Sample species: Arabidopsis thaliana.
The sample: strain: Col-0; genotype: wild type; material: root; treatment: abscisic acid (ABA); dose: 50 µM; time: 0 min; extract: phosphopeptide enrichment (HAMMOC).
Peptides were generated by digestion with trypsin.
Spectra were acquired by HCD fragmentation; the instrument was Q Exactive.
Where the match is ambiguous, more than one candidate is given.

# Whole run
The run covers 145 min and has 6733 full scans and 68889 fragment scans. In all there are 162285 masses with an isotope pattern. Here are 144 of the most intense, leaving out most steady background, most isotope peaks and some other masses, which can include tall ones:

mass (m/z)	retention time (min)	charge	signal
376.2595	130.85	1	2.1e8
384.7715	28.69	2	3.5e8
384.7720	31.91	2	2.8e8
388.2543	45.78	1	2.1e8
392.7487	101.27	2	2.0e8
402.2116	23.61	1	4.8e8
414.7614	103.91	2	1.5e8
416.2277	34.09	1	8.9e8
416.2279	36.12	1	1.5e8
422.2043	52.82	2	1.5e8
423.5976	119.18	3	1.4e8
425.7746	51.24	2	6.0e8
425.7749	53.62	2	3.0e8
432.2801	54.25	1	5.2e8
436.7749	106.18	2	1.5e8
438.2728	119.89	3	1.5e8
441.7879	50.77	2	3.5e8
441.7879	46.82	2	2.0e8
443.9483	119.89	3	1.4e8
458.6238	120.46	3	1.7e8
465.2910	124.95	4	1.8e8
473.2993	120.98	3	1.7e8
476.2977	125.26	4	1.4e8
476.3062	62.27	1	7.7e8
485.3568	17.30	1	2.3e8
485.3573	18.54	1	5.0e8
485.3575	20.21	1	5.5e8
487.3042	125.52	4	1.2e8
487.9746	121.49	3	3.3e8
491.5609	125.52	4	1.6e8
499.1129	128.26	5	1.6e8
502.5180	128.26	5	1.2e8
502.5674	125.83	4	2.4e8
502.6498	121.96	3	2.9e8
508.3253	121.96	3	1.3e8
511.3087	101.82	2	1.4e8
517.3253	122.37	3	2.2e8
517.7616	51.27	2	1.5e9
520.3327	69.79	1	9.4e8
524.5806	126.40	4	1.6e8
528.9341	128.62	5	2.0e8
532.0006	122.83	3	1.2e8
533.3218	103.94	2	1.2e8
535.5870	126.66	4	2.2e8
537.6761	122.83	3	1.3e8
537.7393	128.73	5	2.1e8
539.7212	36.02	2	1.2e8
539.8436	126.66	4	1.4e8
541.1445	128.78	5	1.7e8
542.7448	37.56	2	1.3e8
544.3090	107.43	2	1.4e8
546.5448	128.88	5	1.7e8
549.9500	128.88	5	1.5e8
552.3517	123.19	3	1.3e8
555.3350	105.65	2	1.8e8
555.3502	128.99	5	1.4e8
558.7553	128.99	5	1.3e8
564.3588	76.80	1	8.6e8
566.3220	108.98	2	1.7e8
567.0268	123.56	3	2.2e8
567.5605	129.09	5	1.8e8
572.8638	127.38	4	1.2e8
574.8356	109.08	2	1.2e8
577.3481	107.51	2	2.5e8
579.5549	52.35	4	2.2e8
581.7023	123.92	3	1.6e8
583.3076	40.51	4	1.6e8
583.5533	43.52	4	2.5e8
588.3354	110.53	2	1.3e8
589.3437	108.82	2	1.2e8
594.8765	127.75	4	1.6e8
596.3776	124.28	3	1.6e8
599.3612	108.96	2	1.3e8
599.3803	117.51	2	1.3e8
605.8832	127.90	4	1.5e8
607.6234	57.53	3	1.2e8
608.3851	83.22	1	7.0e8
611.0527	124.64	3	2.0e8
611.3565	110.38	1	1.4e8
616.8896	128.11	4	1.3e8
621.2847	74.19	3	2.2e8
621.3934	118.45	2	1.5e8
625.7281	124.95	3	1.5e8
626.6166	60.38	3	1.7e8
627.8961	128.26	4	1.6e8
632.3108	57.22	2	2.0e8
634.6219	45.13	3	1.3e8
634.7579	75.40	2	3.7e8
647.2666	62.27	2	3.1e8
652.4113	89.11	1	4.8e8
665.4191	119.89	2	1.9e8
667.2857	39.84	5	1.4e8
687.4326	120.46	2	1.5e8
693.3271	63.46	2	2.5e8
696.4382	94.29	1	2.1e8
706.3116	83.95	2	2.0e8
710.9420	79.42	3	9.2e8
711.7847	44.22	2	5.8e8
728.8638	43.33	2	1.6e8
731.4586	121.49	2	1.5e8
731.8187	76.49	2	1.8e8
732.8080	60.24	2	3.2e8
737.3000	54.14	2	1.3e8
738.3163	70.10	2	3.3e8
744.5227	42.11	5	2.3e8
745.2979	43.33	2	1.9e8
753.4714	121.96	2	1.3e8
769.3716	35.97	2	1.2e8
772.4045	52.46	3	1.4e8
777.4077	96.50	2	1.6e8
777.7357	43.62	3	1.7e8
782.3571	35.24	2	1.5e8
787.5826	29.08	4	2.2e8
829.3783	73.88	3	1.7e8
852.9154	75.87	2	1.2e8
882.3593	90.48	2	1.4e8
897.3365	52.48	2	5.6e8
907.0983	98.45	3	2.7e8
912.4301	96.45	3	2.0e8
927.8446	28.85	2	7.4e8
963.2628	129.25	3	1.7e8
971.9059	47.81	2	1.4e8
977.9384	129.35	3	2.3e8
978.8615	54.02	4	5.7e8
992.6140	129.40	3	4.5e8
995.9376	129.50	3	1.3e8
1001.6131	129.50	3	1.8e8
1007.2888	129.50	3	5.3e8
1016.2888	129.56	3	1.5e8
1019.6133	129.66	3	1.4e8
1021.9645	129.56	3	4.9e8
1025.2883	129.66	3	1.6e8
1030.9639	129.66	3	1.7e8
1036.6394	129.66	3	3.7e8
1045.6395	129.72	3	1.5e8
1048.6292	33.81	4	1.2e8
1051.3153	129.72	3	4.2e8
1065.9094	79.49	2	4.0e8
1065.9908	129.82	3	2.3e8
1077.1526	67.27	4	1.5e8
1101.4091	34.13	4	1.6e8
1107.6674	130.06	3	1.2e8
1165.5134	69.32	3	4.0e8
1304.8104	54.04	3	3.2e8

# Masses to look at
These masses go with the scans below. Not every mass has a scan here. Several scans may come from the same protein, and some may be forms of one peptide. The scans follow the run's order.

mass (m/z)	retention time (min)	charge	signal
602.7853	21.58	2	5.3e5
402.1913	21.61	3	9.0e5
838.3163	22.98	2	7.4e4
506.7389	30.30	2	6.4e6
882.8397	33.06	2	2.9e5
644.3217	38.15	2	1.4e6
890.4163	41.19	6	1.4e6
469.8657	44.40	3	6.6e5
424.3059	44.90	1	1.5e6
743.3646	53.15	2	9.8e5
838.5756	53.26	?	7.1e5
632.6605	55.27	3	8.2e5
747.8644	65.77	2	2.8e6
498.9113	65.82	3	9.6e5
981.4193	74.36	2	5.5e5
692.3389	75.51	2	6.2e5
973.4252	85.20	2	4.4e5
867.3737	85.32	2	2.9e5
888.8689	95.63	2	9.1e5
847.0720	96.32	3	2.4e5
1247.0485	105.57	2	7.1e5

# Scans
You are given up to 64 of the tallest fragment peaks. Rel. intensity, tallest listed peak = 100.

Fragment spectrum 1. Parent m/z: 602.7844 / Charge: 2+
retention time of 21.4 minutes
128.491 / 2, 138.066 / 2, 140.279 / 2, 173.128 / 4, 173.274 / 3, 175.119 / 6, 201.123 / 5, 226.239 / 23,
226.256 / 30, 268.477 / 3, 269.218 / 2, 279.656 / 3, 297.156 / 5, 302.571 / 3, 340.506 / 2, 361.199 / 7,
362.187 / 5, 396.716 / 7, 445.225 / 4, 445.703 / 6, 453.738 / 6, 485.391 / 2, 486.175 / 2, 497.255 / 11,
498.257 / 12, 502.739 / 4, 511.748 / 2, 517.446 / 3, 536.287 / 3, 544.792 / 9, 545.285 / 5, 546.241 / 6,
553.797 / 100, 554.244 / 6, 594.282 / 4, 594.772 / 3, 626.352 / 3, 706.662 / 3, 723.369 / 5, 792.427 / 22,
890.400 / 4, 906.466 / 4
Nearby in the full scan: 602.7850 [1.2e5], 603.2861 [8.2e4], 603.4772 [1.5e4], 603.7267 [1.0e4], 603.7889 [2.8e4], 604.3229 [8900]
Peak labels:
- 175.119: y(1)
- 361.199: y(2)
- 498.257: y(3)
- 626.352: y(4)
- 890.400: y(6)
- 445.703: y(6)^2
- 546.241: y(8)^2
- 201.123: b(2)
- 792.427: y(6)-98
- 396.716: y(6)-98^2
- 906.466: y(7)-98
- 453.738: y(7)-98^2
- 497.255: y(8)-98^2
- 297.156: b(3)-18
- 173.128: a(2)
- 553.797: parent-98^2
Best match: LSNPS(ph)KHWR
Estimated confidence: 99%
Source protein: Probable serine/threonine-protein kinase At1g54610 (At1g54610, Q9ZVM9)

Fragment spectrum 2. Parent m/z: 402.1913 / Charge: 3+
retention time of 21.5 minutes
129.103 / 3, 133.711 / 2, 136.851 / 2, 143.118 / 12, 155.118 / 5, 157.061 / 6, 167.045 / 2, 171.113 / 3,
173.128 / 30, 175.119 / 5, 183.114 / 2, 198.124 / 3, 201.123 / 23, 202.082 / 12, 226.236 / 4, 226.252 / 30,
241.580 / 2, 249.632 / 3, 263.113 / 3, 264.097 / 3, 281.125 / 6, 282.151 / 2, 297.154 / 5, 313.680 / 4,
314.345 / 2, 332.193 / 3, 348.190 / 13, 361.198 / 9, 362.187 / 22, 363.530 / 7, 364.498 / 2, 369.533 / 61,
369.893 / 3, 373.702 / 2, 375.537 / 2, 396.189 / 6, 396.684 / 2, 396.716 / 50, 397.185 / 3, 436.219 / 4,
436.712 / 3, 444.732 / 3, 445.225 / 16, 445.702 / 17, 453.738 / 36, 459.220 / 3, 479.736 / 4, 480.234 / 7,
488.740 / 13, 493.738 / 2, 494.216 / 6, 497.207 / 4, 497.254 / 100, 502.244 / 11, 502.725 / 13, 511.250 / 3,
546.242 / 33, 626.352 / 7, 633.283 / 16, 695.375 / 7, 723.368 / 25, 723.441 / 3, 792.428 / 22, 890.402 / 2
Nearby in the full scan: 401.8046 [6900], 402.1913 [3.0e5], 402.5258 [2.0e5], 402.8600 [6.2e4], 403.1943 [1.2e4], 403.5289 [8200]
The same neutral mass as scan 1, at another charge and at about the same time. The peaks in common include that scan's b(2), y(1), y(2), y(4), y(6), y(6)^2 and y(8)^2.
Peak labels:
- 175.119: y(1)
- 361.198: y(2)
- 249.632: y(3)^2
- 626.352: y(4)
- 313.680: y(4)^2
- 890.402: y(6)
- 445.702: y(6)^2
- 502.725: y(7)^2
- 546.242: y(8)^2
- 364.498: y(8)^3
- 201.123: b(2)
- 695.375: y(5)-98
- 348.190: y(5)-98^2
- 792.428: y(6)-98
- 396.716: y(6)-98^2
- 453.738: y(7)-98^2
- 494.216: y(7)-17^2
- 497.254: y(8)-98^2
- 183.114: b(2)-18
- 297.154: b(3)-18
- 373.702: b(7)-98^2
- 173.128: a(2)
- 369.533: parent-98^3
- 396.189: parent-18^3
- 202.082: internal-SN
Best match: LSNPS(ph)KHWR
Estimated confidence: 99%
Source protein: Probable serine/threonine-protein kinase At1g54610 (At1g54610, Q9ZVM9)

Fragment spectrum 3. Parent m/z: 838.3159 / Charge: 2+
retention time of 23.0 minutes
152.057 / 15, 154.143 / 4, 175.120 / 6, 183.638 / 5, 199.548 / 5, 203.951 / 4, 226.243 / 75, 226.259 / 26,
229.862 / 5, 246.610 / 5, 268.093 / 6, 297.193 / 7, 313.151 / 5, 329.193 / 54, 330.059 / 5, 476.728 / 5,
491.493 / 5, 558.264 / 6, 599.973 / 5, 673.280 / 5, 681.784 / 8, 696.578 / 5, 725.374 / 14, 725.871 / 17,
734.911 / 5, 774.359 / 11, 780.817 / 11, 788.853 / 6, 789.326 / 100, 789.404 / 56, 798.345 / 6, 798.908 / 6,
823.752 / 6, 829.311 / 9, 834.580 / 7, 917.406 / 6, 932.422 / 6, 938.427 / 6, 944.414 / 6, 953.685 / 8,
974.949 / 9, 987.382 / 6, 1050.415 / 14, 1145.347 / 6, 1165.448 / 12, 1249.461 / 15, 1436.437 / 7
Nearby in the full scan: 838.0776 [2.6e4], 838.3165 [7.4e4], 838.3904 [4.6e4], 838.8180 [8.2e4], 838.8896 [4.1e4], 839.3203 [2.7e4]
Peak labels:
- 175.120: y(1)
- 329.193: y(3)
- 558.264: y(5)
- 1050.415: y(9)
- 1165.448: y(10)
- 681.784: y(12)-98^2
- 1249.461: b(11)-98
- 789.326: parent-98^2
- 829.311: parent-18^2
Best match: SQS(ph)KDFDDDNDPGR
Estimated confidence: 65%
Alternative assignments: S(ph)QSKDFDDDNDPGR (35%)
Localization is not certain.
Source protein: Kinesin-like protein KIN-UC (KINUC, Q9SV36)

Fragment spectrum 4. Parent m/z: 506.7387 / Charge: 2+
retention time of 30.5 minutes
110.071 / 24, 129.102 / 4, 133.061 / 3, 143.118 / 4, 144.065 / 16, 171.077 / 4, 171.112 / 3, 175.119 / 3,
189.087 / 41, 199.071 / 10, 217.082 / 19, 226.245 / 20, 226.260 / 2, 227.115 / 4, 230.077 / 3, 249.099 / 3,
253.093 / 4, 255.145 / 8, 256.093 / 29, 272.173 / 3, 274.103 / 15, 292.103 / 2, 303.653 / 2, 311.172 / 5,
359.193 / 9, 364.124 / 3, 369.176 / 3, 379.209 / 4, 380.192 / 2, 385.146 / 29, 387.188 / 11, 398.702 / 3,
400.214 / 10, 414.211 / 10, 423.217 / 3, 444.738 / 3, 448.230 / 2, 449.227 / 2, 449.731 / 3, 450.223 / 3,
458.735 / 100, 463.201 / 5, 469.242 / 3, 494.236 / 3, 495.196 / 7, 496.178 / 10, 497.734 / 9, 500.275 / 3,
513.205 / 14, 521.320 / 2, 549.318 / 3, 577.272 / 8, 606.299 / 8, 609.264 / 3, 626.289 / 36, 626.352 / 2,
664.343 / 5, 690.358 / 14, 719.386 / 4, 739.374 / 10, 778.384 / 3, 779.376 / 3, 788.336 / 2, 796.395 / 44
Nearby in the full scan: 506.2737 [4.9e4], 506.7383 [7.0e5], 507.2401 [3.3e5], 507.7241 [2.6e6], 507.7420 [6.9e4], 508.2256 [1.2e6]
Peak labels:
- 133.061: y(1)
- 385.146: y(3)
- 513.205: y(4)
- 626.289: y(5)
- 739.374: y(6)
- 796.395: y(7)
- 398.702: y(7)^2
- 449.227: y(8)^2
- 217.082: b(2)
- 274.103: b(3)
- 387.188: b(4)
- 500.275: b(5)
- 230.077: y(2)-18
- 495.196: y(4)-18
- 496.178: y(4)-17
- 609.264: y(5)-17
- 778.384: y(7)-18
- 779.376: y(7)-17
- 199.071: b(2)-18
- 256.093: b(3)-18
- 369.176: b(4)-18
- 189.087: a(2)
- 359.193: a(4)
- 497.734: parent-18^2
- 143.118: internal-GL-28
- 171.112: internal-GL
- 253.093: internal-HD
- 379.209: internal-LQH
- 494.236: internal-LQHD
- 110.071: imm H
Best match: DTGLLQHDN
Estimated confidence: 99%
Source protein: Cytosolic sulfotransferase 16 (SOT16, Q9C9D0)

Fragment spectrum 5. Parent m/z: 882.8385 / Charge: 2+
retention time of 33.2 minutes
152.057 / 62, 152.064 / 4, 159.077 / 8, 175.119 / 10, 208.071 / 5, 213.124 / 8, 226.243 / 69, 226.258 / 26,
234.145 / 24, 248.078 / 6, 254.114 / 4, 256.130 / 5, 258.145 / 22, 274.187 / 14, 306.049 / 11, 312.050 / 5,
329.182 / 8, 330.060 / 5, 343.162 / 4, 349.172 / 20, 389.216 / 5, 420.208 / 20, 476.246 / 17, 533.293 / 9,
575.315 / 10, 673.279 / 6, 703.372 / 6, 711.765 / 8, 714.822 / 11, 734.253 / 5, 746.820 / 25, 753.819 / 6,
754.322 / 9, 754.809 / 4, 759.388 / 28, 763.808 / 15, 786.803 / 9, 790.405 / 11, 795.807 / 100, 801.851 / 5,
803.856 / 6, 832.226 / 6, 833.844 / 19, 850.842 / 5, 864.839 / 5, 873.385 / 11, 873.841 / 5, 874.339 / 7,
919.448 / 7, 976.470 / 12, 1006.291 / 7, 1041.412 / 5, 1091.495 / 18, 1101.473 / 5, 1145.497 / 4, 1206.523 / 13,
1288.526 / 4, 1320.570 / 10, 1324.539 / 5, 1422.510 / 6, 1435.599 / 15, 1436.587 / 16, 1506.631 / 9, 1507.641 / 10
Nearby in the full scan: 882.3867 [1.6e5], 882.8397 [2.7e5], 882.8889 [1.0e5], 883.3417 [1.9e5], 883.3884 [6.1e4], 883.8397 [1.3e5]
Peak labels:
- 234.145: y(2)
- 349.172: y(3)
- 420.208: y(4)
- 533.293: y(5)
- 759.388: y(7)
- 1041.412: y(9)
- 1422.510: y(12)
- 711.765: y(12)^2
- 795.807: y(14)^2
- 343.162: b(4)
- 1006.291: b(9)
- 1324.539: y(12)-98
- 746.820: y(14)-98^2
- 763.808: y(14)-64^2
- 786.803: y(14)-18^2
- 254.114: b(3)-18
- 833.844: parent-98^2
- 850.842: parent-64^2
- 873.841: parent-18^2
- 256.130: internal-SPA
- 874.339: parent-18^2 M+1
Best match: SSPASM(ox)M(ox)S(ph)DPELADSK
Estimated confidence: 95%
Source protein: Ankyrin repeat-containing protein At5g02620 (At5g02620, Q6AWW5)

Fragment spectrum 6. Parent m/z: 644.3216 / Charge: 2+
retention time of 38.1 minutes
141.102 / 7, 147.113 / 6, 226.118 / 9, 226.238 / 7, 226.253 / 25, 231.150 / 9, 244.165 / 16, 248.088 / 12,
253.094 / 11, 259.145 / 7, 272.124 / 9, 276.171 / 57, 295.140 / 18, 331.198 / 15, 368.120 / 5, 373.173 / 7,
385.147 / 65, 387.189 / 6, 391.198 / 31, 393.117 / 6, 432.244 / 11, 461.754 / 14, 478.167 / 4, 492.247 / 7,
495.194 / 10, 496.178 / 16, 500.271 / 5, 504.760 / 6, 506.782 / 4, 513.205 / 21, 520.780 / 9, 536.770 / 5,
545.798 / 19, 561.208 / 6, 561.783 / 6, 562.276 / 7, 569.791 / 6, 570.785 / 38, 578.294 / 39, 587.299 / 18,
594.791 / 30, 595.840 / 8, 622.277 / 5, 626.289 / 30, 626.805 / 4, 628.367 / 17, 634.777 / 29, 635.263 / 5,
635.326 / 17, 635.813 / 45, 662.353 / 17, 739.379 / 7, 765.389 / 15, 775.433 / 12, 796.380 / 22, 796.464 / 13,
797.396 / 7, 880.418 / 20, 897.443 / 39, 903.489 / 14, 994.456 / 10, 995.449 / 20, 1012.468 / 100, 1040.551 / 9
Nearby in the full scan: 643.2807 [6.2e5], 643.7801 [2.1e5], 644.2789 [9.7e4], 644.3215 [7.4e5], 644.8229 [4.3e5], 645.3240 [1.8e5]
Compared with scan 4, the neutral mass is about 275.17 Da heavier. Recurring here: that scan's y(3), y(4), y(5) and y(6). Moved by the same mass: scan 4's b(2) to 492.247 (b(4) here), b(4) to 662.353 (b(6) here), b(5) to 775.433 (b(7) here).
Peak labels:
- 248.088: y(2)
- 385.147: y(3)
- 513.205: y(4)
- 626.289: y(5)
- 739.379: y(6)
- 897.443: y(8)
- 1012.468: y(9)
- 570.785: y(10)^2
- 276.171: b(2)
- 391.198: b(3)
- 492.247: b(4)
- 662.353: b(6)
- 775.433: b(7)
- 903.489: b(8)
- 1040.551: b(9)
- 520.780: b(9)^2
- 578.294: b(10)^2
- 368.120: y(3)-17
- 495.194: y(4)-18
- 496.178: y(4)-17
- 880.418: y(8)-17
- 994.456: y(9)-18
- 995.449: y(9)-17
- 561.783: y(10)-18^2
- 562.276: y(10)-17^2
- 259.145: b(2)-17
- 253.094: internal-HD
- 387.189: internal-DTGL
Best match: FKDTGLLQHDN
Estimated confidence: 99%
Source protein: Cytosolic sulfotransferase 16 (SOT16, Q9C9D0)

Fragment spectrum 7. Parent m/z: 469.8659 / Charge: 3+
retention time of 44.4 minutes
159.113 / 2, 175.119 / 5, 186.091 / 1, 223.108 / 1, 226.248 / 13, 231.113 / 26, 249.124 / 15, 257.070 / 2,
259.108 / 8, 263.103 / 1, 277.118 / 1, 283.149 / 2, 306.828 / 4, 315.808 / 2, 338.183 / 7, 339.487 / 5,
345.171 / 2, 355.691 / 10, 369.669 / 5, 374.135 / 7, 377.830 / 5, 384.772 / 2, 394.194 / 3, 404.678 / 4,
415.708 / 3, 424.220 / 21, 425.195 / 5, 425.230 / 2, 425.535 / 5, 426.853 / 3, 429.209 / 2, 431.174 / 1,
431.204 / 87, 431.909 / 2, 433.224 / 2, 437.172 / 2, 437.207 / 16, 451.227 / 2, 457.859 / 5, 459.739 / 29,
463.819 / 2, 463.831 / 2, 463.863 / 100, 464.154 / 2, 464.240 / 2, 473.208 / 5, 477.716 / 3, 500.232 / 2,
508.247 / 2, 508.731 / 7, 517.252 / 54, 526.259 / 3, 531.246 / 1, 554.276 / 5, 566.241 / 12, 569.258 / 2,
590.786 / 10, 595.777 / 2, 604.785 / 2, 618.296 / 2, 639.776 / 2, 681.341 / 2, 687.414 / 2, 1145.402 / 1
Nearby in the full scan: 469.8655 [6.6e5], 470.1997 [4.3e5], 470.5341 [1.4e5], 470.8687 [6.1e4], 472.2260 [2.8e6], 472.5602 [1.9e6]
Peak labels:
- 175.119: y(1)
- 338.183: y(2)
- 404.678: y(5)^2
- 473.208: y(6)^2
- 508.731: y(7)^2
- 339.487: y(7)^3
- 566.241: y(8)^2
- 377.830: y(8)^3
- 639.776: y(9)^2
- 426.853: y(9)^3
- 277.118: b(2)
- 554.276: y(4)-98
- 355.691: y(5)-98^2
- 424.220: y(6)-98^2
- 459.739: y(7)-98^2
- 517.252: y(8)-98^2
- 590.786: y(9)-98^2
- 259.108: b(2)-18
- 374.135: b(3)-18
- 369.669: b(6)-18^2
- 249.124: a(2)
- 437.207: parent-98^3
- 463.863: parent-18^3
- 263.103: internal-FD
Best match: EFDAHRFS(ph)YR
Estimated confidence: 99%
Source protein: L-type lectin-domain containing receptor kinase I.9 (LECRK19, Q9LSR8)

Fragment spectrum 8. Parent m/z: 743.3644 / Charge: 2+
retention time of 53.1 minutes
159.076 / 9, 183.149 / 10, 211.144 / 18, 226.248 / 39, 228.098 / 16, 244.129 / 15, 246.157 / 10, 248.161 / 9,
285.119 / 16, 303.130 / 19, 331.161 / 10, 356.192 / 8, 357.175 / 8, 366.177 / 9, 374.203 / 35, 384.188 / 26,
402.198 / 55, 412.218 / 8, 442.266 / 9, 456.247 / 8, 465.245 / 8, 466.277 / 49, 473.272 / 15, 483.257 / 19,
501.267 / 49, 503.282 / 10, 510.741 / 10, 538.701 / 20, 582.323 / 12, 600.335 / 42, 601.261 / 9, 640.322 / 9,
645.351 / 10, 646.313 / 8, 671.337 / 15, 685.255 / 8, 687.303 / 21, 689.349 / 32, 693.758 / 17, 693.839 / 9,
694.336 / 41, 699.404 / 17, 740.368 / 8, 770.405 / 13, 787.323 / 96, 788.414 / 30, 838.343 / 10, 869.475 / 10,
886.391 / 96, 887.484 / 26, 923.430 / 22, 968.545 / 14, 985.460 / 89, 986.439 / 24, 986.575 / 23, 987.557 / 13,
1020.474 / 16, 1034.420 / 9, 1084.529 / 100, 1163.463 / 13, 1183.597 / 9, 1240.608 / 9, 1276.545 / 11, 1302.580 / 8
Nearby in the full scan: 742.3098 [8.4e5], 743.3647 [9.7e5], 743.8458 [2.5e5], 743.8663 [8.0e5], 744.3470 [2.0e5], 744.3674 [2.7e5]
Peak labels:
- 248.161: y(2)
- 601.261: y(5)
- 787.323: y(7)
- 886.391: y(8)
- 985.460: y(9)
- 1084.529: y(10)
- 1183.597: y(11)
- 1240.608: y(12)
- 159.076: b(2)
- 303.130: b(4)
- 402.198: b(5)
- 501.267: b(6)
- 600.335: b(7)
- 699.404: b(8)
- 503.282: y(5)-98
- 689.349: y(7)-98
- 788.414: y(8)-98
- 887.484: y(9)-98
- 228.098: b(3)-18
- 285.119: b(4)-18
- 384.188: b(5)-18
- 483.257: b(6)-18
- 582.323: b(7)-18
- 374.203: a(5)
- 473.272: a(6)
- 244.129: internal-SGV
- 331.161: internal-SSGV
Best match: ASSGVVVVGESS(ph)VTK
Estimated confidence: 45%
Alternative assignments: ASSGVVVVGES(ph)SVTK (40%); ASSGVVVVGESSVT(ph)K (10%)
Localization is not certain.
Source protein: Probable serine/threonine-protein kinase At1g54610 (At1g54610, Q9ZVM9)

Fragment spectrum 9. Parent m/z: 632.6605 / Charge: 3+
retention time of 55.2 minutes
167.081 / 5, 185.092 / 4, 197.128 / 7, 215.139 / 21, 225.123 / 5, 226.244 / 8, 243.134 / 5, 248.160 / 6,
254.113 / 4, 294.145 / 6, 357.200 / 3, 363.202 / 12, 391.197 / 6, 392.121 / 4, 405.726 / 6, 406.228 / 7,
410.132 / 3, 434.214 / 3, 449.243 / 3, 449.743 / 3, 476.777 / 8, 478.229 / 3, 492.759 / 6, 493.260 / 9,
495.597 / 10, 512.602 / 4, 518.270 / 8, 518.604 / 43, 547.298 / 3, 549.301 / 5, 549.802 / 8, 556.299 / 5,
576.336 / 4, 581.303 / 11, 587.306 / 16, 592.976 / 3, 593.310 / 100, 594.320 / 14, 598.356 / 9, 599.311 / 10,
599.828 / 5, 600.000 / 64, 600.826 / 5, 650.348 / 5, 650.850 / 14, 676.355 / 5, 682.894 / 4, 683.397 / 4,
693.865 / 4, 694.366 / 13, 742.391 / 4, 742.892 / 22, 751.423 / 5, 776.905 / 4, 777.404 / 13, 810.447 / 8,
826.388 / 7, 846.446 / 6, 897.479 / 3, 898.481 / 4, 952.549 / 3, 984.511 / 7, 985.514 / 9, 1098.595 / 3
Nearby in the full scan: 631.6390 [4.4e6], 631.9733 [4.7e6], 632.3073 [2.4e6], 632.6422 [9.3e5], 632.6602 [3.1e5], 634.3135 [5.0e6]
Peak labels:
- 598.356: y(6)
- 952.549: y(9)
- 476.777: y(9)^2
- 682.894: y(13)^2
- 751.423: y(14)^2
- 434.214: b(4)-98
- 547.298: b(5)-98
- 846.446: b(8)-98
- 600.826: b(11)-98^2
- 776.905: b(15)-98^2
- 600.000: parent-98^3
- 683.397: y(13)^2 M+1
Best match: NS(ph)LHIVAEPEKPSPAVK
Estimated confidence: 90%
Source protein: L-type lectin-domain containing receptor kinase I.9 (LECRK19, Q9LSR8)

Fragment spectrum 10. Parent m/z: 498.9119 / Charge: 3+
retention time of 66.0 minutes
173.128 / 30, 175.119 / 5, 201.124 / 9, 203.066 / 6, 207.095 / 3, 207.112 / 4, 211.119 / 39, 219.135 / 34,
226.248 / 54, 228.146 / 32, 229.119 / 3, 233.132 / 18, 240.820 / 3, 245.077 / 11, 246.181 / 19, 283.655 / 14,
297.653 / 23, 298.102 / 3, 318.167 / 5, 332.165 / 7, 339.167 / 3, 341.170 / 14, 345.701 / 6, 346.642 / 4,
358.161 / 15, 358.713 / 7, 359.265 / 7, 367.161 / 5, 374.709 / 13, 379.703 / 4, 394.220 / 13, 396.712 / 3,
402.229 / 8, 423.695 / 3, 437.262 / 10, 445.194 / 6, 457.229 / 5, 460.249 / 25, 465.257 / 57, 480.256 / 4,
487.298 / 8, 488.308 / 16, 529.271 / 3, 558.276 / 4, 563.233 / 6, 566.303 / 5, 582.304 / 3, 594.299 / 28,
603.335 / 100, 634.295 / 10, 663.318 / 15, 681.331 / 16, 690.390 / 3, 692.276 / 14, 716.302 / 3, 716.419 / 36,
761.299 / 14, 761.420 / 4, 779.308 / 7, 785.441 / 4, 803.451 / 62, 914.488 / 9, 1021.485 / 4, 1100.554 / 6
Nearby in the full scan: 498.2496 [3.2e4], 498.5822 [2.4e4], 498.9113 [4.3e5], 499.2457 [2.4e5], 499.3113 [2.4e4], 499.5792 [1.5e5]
Peak labels:
- 246.181: y(2)
- 359.265: y(3)
- 488.308: y(4)
- 603.335: y(5)
- 716.419: y(6)
- 358.713: y(6)^2
- 803.451: y(7)
- 402.229: y(7)^2
- 634.295: y(11)^2
- 228.146: b(2)
- 563.233: b(5)
- 692.276: b(6)
- 346.642: b(6)^2
- 779.308: b(7)
- 785.441: y(7)-18
- 914.488: y(8)-18
- 211.119: b(2)-17
- 394.220: b(4)-98
- 465.257: b(5)-98
- 233.132: b(5)-98^2
- 594.299: b(6)-98
- 297.653: b(6)-98^2
- 681.331: b(7)-98
- 761.299: b(7)-18
- 341.170: b(7)-98^2
- 173.128: internal-SL-28
- 201.124: internal-SL
- 229.119: internal-LD
- 245.077: internal-DE
- 358.161: internal-LDE
- 445.194: internal-ESLD
- 457.229: internal-DELV
Best match: ARPS(ph)AESLDELVK
Estimated confidence: 99%
Source protein: Monodehydroascorbate reductase 1, peroxisomal (MDAR1, Q9LFA3)

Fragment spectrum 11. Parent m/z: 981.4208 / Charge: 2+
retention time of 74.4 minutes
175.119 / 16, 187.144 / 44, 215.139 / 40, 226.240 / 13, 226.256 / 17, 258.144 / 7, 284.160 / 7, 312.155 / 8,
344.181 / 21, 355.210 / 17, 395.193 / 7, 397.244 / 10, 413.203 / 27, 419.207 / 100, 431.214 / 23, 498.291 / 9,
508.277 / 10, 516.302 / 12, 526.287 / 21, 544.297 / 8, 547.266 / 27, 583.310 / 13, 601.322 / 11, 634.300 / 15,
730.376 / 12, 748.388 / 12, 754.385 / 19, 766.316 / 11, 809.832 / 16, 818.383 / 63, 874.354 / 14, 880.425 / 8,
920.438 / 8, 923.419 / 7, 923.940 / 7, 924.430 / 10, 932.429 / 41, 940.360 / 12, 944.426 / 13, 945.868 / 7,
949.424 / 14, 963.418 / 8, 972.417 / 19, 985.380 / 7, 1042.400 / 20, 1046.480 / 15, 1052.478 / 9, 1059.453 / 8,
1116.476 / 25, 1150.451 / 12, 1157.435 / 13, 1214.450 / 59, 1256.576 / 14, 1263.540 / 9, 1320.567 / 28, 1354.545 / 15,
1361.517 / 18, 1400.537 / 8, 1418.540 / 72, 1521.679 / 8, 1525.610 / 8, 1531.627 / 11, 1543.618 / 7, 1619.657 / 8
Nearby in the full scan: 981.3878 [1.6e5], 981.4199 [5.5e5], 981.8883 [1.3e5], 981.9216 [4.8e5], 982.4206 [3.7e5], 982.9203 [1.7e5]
Peak labels:
- 175.119: y(1)
- 419.207: y(3)
- 547.266: y(4)
- 634.300: y(5)
- 818.383: y(7)
- 985.380: y(8)
- 1042.400: y(9)
- 1157.435: y(10)
- 1214.450: y(11)
- 1361.517: y(12)
- 1418.540: y(13)
- 1531.627: y(14)
- 766.316: y(14)^2
- 809.832: y(15)^2
- 874.354: y(16)^2
- 215.139: b(2)
- 344.181: b(3)
- 431.214: b(4)
- 544.297: b(5)
- 601.322: b(6)
- 748.388: b(7)
- 920.438: b(9)
- 1543.618: b(15)
- 355.210: y(3)-64
- 754.385: y(7)-64
- 944.426: y(9)-98
- 1059.453: y(10)-98
- 1116.476: y(11)-98
- 1150.451: y(11)-64
- 1263.540: y(12)-98
- 1320.567: y(13)-98
- 1354.545: y(13)-64
- 1400.537: y(13)-18
- 413.203: b(4)-18
- 526.287: b(5)-18
- 583.310: b(6)-18
- 730.376: b(7)-18
- 1046.480: b(11)-98
- 1525.610: b(15)-18
- 187.144: a(2)
- 516.302: a(5)
- 932.429: parent-98^2
- 949.424: parent-64^2
- 972.417: parent-18^2
- 258.144: internal-SLG
Best match: TLESLGFGDGS(ph)PSSQPM(ox)R
Estimated confidence: 99%
Source protein: AT-hook motif nuclear-localized protein 8 (AHL8, Q9FIR1)

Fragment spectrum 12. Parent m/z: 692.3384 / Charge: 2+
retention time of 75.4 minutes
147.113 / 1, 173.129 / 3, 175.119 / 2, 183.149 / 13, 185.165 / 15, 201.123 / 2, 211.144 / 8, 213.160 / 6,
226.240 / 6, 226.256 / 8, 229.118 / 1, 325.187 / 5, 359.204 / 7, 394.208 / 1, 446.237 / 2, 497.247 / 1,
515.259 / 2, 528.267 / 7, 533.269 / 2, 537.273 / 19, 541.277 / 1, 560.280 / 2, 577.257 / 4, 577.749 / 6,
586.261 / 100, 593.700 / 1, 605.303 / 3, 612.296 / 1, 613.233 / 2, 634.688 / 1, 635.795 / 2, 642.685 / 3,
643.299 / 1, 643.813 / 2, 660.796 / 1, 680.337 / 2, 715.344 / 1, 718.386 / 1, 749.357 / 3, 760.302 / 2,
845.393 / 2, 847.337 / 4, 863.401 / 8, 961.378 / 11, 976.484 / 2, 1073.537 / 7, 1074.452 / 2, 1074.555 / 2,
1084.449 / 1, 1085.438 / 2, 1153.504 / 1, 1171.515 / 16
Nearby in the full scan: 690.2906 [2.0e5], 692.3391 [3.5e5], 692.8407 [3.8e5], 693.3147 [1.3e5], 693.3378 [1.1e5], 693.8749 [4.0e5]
Peak labels:
- 175.119: y(1)
- 359.204: y(3)
- 446.237: y(4)
- 533.269: y(5)
- 680.337: y(6)
- 847.337: y(7)
- 961.378: y(8)
- 1074.452: y(9)
- 1171.515: y(10)
- 586.261: y(10)^2
- 635.795: y(11)^2
- 213.160: b(2)
- 515.259: y(5)-18
- 749.357: y(7)-98
- 863.401: y(8)-98
- 976.484: y(9)-98
- 1073.537: y(10)-98
- 1153.504: y(10)-18
- 537.273: y(10)-98^2
- 577.257: y(10)-18^2
- 577.749: y(10)-17^2
- 185.165: a(2)
- 183.149: internal-PL-28
- 211.144: internal-PL
- 325.187: internal-PLN
Best match: LVPLNS(ph)FSSPSR
Estimated confidence: 45%
Alternative assignments: LVPLNSFS(ph)SPSR (45%); LVPLNSFSS(ph)PSR (5%)
Localization is not certain.
Source protein: Transcription factor MYB3R-1 (MYB3R1, Q9S7G7)

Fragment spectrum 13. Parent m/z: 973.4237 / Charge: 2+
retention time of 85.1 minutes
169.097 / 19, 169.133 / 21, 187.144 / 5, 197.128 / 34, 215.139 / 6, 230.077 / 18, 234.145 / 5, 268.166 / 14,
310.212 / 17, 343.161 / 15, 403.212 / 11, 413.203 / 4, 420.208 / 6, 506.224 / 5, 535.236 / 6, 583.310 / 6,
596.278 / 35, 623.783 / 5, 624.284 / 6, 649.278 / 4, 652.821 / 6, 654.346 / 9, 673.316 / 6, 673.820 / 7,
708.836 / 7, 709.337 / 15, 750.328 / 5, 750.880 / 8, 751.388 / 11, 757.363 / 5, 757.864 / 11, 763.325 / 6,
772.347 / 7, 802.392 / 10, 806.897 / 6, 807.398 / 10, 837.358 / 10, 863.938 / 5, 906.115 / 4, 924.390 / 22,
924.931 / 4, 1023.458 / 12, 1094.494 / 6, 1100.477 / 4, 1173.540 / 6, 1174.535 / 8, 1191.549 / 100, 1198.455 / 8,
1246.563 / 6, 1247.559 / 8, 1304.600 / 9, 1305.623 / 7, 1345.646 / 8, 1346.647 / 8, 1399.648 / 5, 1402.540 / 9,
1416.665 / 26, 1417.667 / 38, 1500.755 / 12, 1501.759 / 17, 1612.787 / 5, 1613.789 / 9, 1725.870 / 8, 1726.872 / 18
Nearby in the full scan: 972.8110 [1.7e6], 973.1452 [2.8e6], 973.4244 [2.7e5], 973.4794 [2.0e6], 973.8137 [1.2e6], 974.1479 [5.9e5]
Against scan 11, this peptide measures about 15.99 Da lighter. The peaks in common include scan 11's b(2). Shifted by that mass: that scan's y(3) to 403.212, y(7) to 802.392, y(11) to 1198.455, y(13) to 1402.540.
Peak labels:
- 403.212: y(3)
- 802.392: y(7)
- 1198.455: y(11)
- 1402.540: y(13)
- 215.139: b(2)
- 1100.477: y(11)-98
- 624.284: y(12)-98^2
- 709.337: y(14)-98^2
- 197.128: b(2)-18
- 413.203: b(4)-18
- 583.310: b(6)-18
- 187.144: a(2)
- 230.077: internal-GDG
Best match: TLESLGFGDGS(ph)PSSQPMR
Estimated confidence: 85%
Alternative assignments: something else (15%)
Source protein: AT-hook motif nuclear-localized protein 8 (AHL8, Q9FIR1)

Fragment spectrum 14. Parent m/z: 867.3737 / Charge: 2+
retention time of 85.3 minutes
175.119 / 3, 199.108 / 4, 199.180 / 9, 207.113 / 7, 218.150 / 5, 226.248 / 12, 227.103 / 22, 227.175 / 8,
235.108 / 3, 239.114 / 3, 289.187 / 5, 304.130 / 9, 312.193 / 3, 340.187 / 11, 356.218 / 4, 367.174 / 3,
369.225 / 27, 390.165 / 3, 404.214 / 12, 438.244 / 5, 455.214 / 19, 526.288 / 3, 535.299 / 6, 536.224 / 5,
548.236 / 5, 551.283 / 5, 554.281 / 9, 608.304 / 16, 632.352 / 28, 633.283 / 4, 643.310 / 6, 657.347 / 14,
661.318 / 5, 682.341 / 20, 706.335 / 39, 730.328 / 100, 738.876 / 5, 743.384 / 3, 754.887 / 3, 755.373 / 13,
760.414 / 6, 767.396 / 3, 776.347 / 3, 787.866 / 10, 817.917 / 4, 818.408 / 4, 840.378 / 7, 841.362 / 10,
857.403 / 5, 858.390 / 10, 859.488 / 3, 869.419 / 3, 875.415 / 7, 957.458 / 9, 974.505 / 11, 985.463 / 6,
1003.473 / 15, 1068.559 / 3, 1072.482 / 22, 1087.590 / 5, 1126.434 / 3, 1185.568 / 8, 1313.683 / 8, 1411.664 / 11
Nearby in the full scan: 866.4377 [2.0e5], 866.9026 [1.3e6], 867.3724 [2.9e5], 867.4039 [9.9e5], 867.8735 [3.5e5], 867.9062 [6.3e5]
Peak labels:
- 218.150: y(2)
- 289.187: y(3)
- 404.214: y(4)
- 551.283: y(5)
- 608.304: y(6)
- 755.373: y(7)
- 869.419: y(8)
- 227.175: b(2)
- 356.218: b(3)
- 1126.434: b(9)
- 199.180: a(2)
Best match: LLEQDDC(triox)NFGFDAAK
Estimated confidence: 35%
Alternative assignments: something else (65%)
Source protein: Chaperonin CPN60-like 2, mitochondrial (At3g13860, Q93ZM7), if the peptide is right

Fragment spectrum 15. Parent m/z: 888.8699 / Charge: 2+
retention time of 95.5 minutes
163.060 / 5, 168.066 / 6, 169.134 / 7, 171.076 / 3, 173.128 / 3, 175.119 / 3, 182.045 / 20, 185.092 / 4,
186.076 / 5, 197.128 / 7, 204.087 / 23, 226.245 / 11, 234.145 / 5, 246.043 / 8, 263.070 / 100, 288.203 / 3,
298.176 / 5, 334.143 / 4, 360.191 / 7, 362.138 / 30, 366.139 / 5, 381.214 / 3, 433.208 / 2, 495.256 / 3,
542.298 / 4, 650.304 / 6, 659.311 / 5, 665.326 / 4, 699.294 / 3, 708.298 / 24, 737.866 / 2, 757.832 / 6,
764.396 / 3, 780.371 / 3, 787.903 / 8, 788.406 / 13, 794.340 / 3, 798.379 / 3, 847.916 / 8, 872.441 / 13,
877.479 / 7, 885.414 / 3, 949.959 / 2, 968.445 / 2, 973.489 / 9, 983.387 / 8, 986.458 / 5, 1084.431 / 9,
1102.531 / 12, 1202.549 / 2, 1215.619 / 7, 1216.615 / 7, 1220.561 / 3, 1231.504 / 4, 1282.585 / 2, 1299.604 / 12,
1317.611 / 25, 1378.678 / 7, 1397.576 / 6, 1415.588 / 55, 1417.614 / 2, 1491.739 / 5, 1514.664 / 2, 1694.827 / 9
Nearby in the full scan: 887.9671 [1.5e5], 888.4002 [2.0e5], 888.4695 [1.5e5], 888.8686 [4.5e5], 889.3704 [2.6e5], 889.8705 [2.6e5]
Peak labels:
- 234.145: y(2)
- 381.214: y(3)
- 495.256: y(4)
- 983.387: y(8)
- 1084.431: y(9)
- 1231.504: y(10)
- 1415.588: y(12)
- 708.298: y(12)^2
- 1514.664: y(13)
- 757.832: y(13)^2
- 263.070: b(2)
- 362.138: b(3)
- 794.340: b(7)
- 798.379: y(7)-98
- 885.414: y(8)-98
- 986.458: y(9)-98
- 1220.561: y(11)-98
- 1317.611: y(12)-98
- 1397.576: y(12)-18
- 659.311: y(12)-98^2
- 699.294: y(12)-18^2
- 334.143: a(3)
- 169.134: internal-VP-28
- 185.092: internal-PS
- 197.128: internal-VP
- 433.208: internal-PSFT
Best match: DM(ox)VPSFTSSS(ph)FNFSK
Estimated confidence: 40%
Alternative assignments: DM(ox)VPSFTSS(ph)SFNFSK (35%); DM(ox)VPSFTS(ph)SSFNFSK (15%)
Localization is not certain.
Source protein: Probable serine/threonine-protein kinase At1g54610 (At1g54610, Q9ZVM9)

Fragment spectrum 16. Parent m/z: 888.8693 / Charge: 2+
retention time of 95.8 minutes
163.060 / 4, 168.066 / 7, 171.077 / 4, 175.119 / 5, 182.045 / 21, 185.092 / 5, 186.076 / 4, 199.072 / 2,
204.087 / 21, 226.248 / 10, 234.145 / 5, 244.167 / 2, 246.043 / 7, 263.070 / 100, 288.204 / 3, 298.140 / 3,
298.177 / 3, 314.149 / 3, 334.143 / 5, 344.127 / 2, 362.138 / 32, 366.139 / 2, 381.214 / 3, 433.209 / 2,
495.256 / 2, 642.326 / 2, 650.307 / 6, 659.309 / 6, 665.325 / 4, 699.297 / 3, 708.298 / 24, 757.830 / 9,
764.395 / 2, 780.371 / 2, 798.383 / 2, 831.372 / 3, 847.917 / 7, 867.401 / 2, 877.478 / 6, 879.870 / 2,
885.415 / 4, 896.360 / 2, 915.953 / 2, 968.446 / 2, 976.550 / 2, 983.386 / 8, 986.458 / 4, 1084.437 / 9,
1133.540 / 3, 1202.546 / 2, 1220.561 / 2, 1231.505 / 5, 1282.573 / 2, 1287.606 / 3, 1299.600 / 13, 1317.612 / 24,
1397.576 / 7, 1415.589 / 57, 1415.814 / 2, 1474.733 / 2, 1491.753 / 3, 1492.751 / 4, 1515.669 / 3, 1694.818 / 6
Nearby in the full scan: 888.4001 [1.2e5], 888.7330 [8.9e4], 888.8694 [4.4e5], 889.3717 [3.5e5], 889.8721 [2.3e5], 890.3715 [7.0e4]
Peak labels:
- 234.145: y(2)
- 381.214: y(3)
- 495.256: y(4)
- 642.326: y(5)
- 896.360: y(7)
- 983.386: y(8)
- 1084.437: y(9)
- 1231.505: y(10)
- 1415.589: y(12)
- 708.298: y(12)^2
- 757.830: y(13)^2
- 263.070: b(2)
- 362.138: b(3)
- 798.383: y(7)-98
- 885.415: y(8)-98
- 986.458: y(9)-98
- 1220.561: y(11)-98
- 1317.612: y(12)-98
- 1397.576: y(12)-18
- 659.309: y(12)-98^2
- 699.297: y(12)-18^2
- 199.072: b(2)-64
- 298.140: b(3)-64
- 344.127: b(3)-18
- 334.143: a(3)
- 185.092: internal-PS
- 433.209: internal-PSFT
Best match: DM(ox)VPSFTSS(ph)SFNFSK
Estimated confidence: 45%
Alternative assignments: DM(ox)VPSFTSSS(ph)FNFSK (40%); something else (15%)
Localization is not certain.
Source protein: Probable serine/threonine-protein kinase At1g54610 (At1g54610, Q9ZVM9)

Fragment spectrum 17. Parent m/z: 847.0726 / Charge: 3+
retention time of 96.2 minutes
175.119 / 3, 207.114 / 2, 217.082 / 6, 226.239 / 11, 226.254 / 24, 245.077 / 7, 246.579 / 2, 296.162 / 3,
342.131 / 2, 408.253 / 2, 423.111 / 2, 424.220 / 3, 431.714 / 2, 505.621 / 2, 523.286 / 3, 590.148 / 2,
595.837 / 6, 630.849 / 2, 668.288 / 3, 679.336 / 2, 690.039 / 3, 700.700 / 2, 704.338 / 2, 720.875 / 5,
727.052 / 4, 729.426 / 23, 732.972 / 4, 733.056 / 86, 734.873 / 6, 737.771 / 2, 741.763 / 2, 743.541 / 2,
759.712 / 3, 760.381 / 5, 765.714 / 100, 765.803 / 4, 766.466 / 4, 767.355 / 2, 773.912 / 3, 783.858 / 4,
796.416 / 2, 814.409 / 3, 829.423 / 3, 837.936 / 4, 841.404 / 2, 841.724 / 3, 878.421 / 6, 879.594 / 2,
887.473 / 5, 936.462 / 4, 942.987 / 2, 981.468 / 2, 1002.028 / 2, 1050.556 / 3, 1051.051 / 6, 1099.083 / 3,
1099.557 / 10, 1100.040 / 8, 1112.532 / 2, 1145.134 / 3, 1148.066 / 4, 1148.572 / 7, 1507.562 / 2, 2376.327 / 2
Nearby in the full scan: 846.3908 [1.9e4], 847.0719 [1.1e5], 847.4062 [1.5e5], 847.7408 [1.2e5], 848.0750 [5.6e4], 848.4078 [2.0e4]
Peak labels:
- 175.119: y(1)
- 729.426: y(7)
- 595.837: y(12)^2
- 679.336: y(13)^2
- 936.462: y(17)^2
- 1148.066: y(21)^2
- 765.714: y(21)^3
- 245.077: b(2)
- 342.131: b(3)
- 668.288: b(6)
- 767.355: b(7)
- 773.912: y(15)-98^2
- 837.936: y(16)-98^2
- 878.421: y(16)-17^2
- 887.473: y(17)-98^2
- 1002.028: y(19)-98^2
- 1050.556: y(20)-98^2
- 1099.083: y(21)-98^2
- 217.082: a(2)
- 814.409: parent-98^3
- 841.404: parent-17^3
- 296.162: internal-PPT
- 424.220: internal-PPTQ
- 523.286: internal-PPTQV
- 1051.051: y(20)-98^2 M+1
- 1148.572: y(21)^2 M+1
Best match: DEPPTQVQTWS(ph)GPLGHPITGVSR
Estimated confidence: 85%
Alternative assignments: something else (15%)
Source protein: Probable serine/threonine-protein kinase At1g54610 (At1g54610, Q9ZVM9)

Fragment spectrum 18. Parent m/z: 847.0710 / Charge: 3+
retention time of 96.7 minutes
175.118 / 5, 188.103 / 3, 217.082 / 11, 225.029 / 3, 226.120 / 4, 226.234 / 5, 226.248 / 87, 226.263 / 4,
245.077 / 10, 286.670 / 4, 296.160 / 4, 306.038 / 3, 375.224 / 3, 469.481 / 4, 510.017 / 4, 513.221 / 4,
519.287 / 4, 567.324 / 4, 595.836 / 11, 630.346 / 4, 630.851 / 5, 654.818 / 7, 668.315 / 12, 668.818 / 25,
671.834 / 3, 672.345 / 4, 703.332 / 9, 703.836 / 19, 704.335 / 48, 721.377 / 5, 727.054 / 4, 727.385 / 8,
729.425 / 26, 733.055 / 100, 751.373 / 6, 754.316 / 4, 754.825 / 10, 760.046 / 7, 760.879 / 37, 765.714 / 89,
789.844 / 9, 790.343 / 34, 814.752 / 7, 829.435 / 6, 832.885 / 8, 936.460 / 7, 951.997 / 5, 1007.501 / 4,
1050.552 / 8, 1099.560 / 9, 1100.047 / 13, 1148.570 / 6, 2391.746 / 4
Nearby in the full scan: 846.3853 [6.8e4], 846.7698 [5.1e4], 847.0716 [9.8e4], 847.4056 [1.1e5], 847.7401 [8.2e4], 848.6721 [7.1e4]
The same precursor as scan 17 and at about the same time. Recurring here: that scan's b(2), y(1), y(7), y(12)^2, y(17)^2 and y(21)^3.
Peak labels:
- 175.118: y(1)
- 519.287: y(5)
- 729.425: y(7)
- 567.324: y(11)^2
- 595.836: y(12)^2
- 936.460: y(17)^2
- 765.714: y(21)^3
- 245.077: b(2)
- 630.346: y(13)-98^2
- 1050.552: y(20)-98^2
- 217.082: a(2)
- 630.851: y(13)-98^2 M+1
Best match: DEPPTQVQTWS(ph)GPLGHPITGVSR
Estimated confidence: 90%
Source protein: Probable serine/threonine-protein kinase At1g54610 (At1g54610, Q9ZVM9)

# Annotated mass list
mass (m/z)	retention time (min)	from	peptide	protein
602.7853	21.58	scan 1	LSNPS(ph)KHWR	At1g54610
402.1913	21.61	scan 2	LSNPS(ph)KHWR	At1g54610
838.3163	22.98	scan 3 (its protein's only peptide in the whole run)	SQS(ph)KDFDDDNDPGR (site uncertain)	KINUC (rests on one peptide)
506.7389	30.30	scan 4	DTGLLQHDN	SOT16
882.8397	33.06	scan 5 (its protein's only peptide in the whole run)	SSPASM(ox)M(ox)S(ph)DPELADSK	At5g02620 (rests on one peptide)
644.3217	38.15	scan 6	FKDTGLLQHDN	SOT16
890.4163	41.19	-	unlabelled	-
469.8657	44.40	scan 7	EFDAHRFS(ph)YR	LECRK19
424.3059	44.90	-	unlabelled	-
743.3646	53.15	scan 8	ASSGVVVVGESS(ph)VTK (site uncertain)	At1g54610
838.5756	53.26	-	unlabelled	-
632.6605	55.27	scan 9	NS(ph)LHIVAEPEKPSPAVK	LECRK19
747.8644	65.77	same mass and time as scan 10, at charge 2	ARPS(ph)AESLDELVK	MDAR1
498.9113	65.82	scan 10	ARPS(ph)AESLDELVK	MDAR1
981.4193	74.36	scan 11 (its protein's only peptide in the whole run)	TLESLGFGDGS(ph)PSSQPM(ox)R	AHL8 (rests on one peptide)
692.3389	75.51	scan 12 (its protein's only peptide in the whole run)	LVPLNS(ph)FSSPSR (site uncertain)	MYB3R1 (rests on one peptide)
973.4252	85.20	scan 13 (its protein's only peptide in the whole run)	TLESLGFGDGS(ph)PSSQPMR	AHL8 (rests on one peptide)
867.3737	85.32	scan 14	LLEQDDC(triox)NFGFDAAK (only a guess)	At3g13860, if the peptide is right
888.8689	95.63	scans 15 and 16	DM(ox)VPSFTSS(ph)SFNFSK (site uncertain)	At1g54610
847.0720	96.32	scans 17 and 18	DEPPTQVQTWS(ph)GPLGHPITGVSR	At1g54610
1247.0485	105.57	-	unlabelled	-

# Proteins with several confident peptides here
- Scans 1, 2, 8, 15, 16, 17 and 18: 4 peptides of Probable serine/threonine-protein kinase At1g54610 (At1g54610, Q9ZVM9). These scans cover residues 25-39, 79-87 and 518-555 of its 572 residues.
- Scans 4 and 6: 2 peptides of Cytosolic sulfotransferase 16 (SOT16, Q9C9D0). These scans cover residues 328-338 of its 338 residues.
- Scans 7 and 9: 2 peptides of L-type lectin-domain containing receptor kinase I.9 (LECRK19, Q9LSR8). These scans cover residues 326-335 and 682-698 of its 766 residues.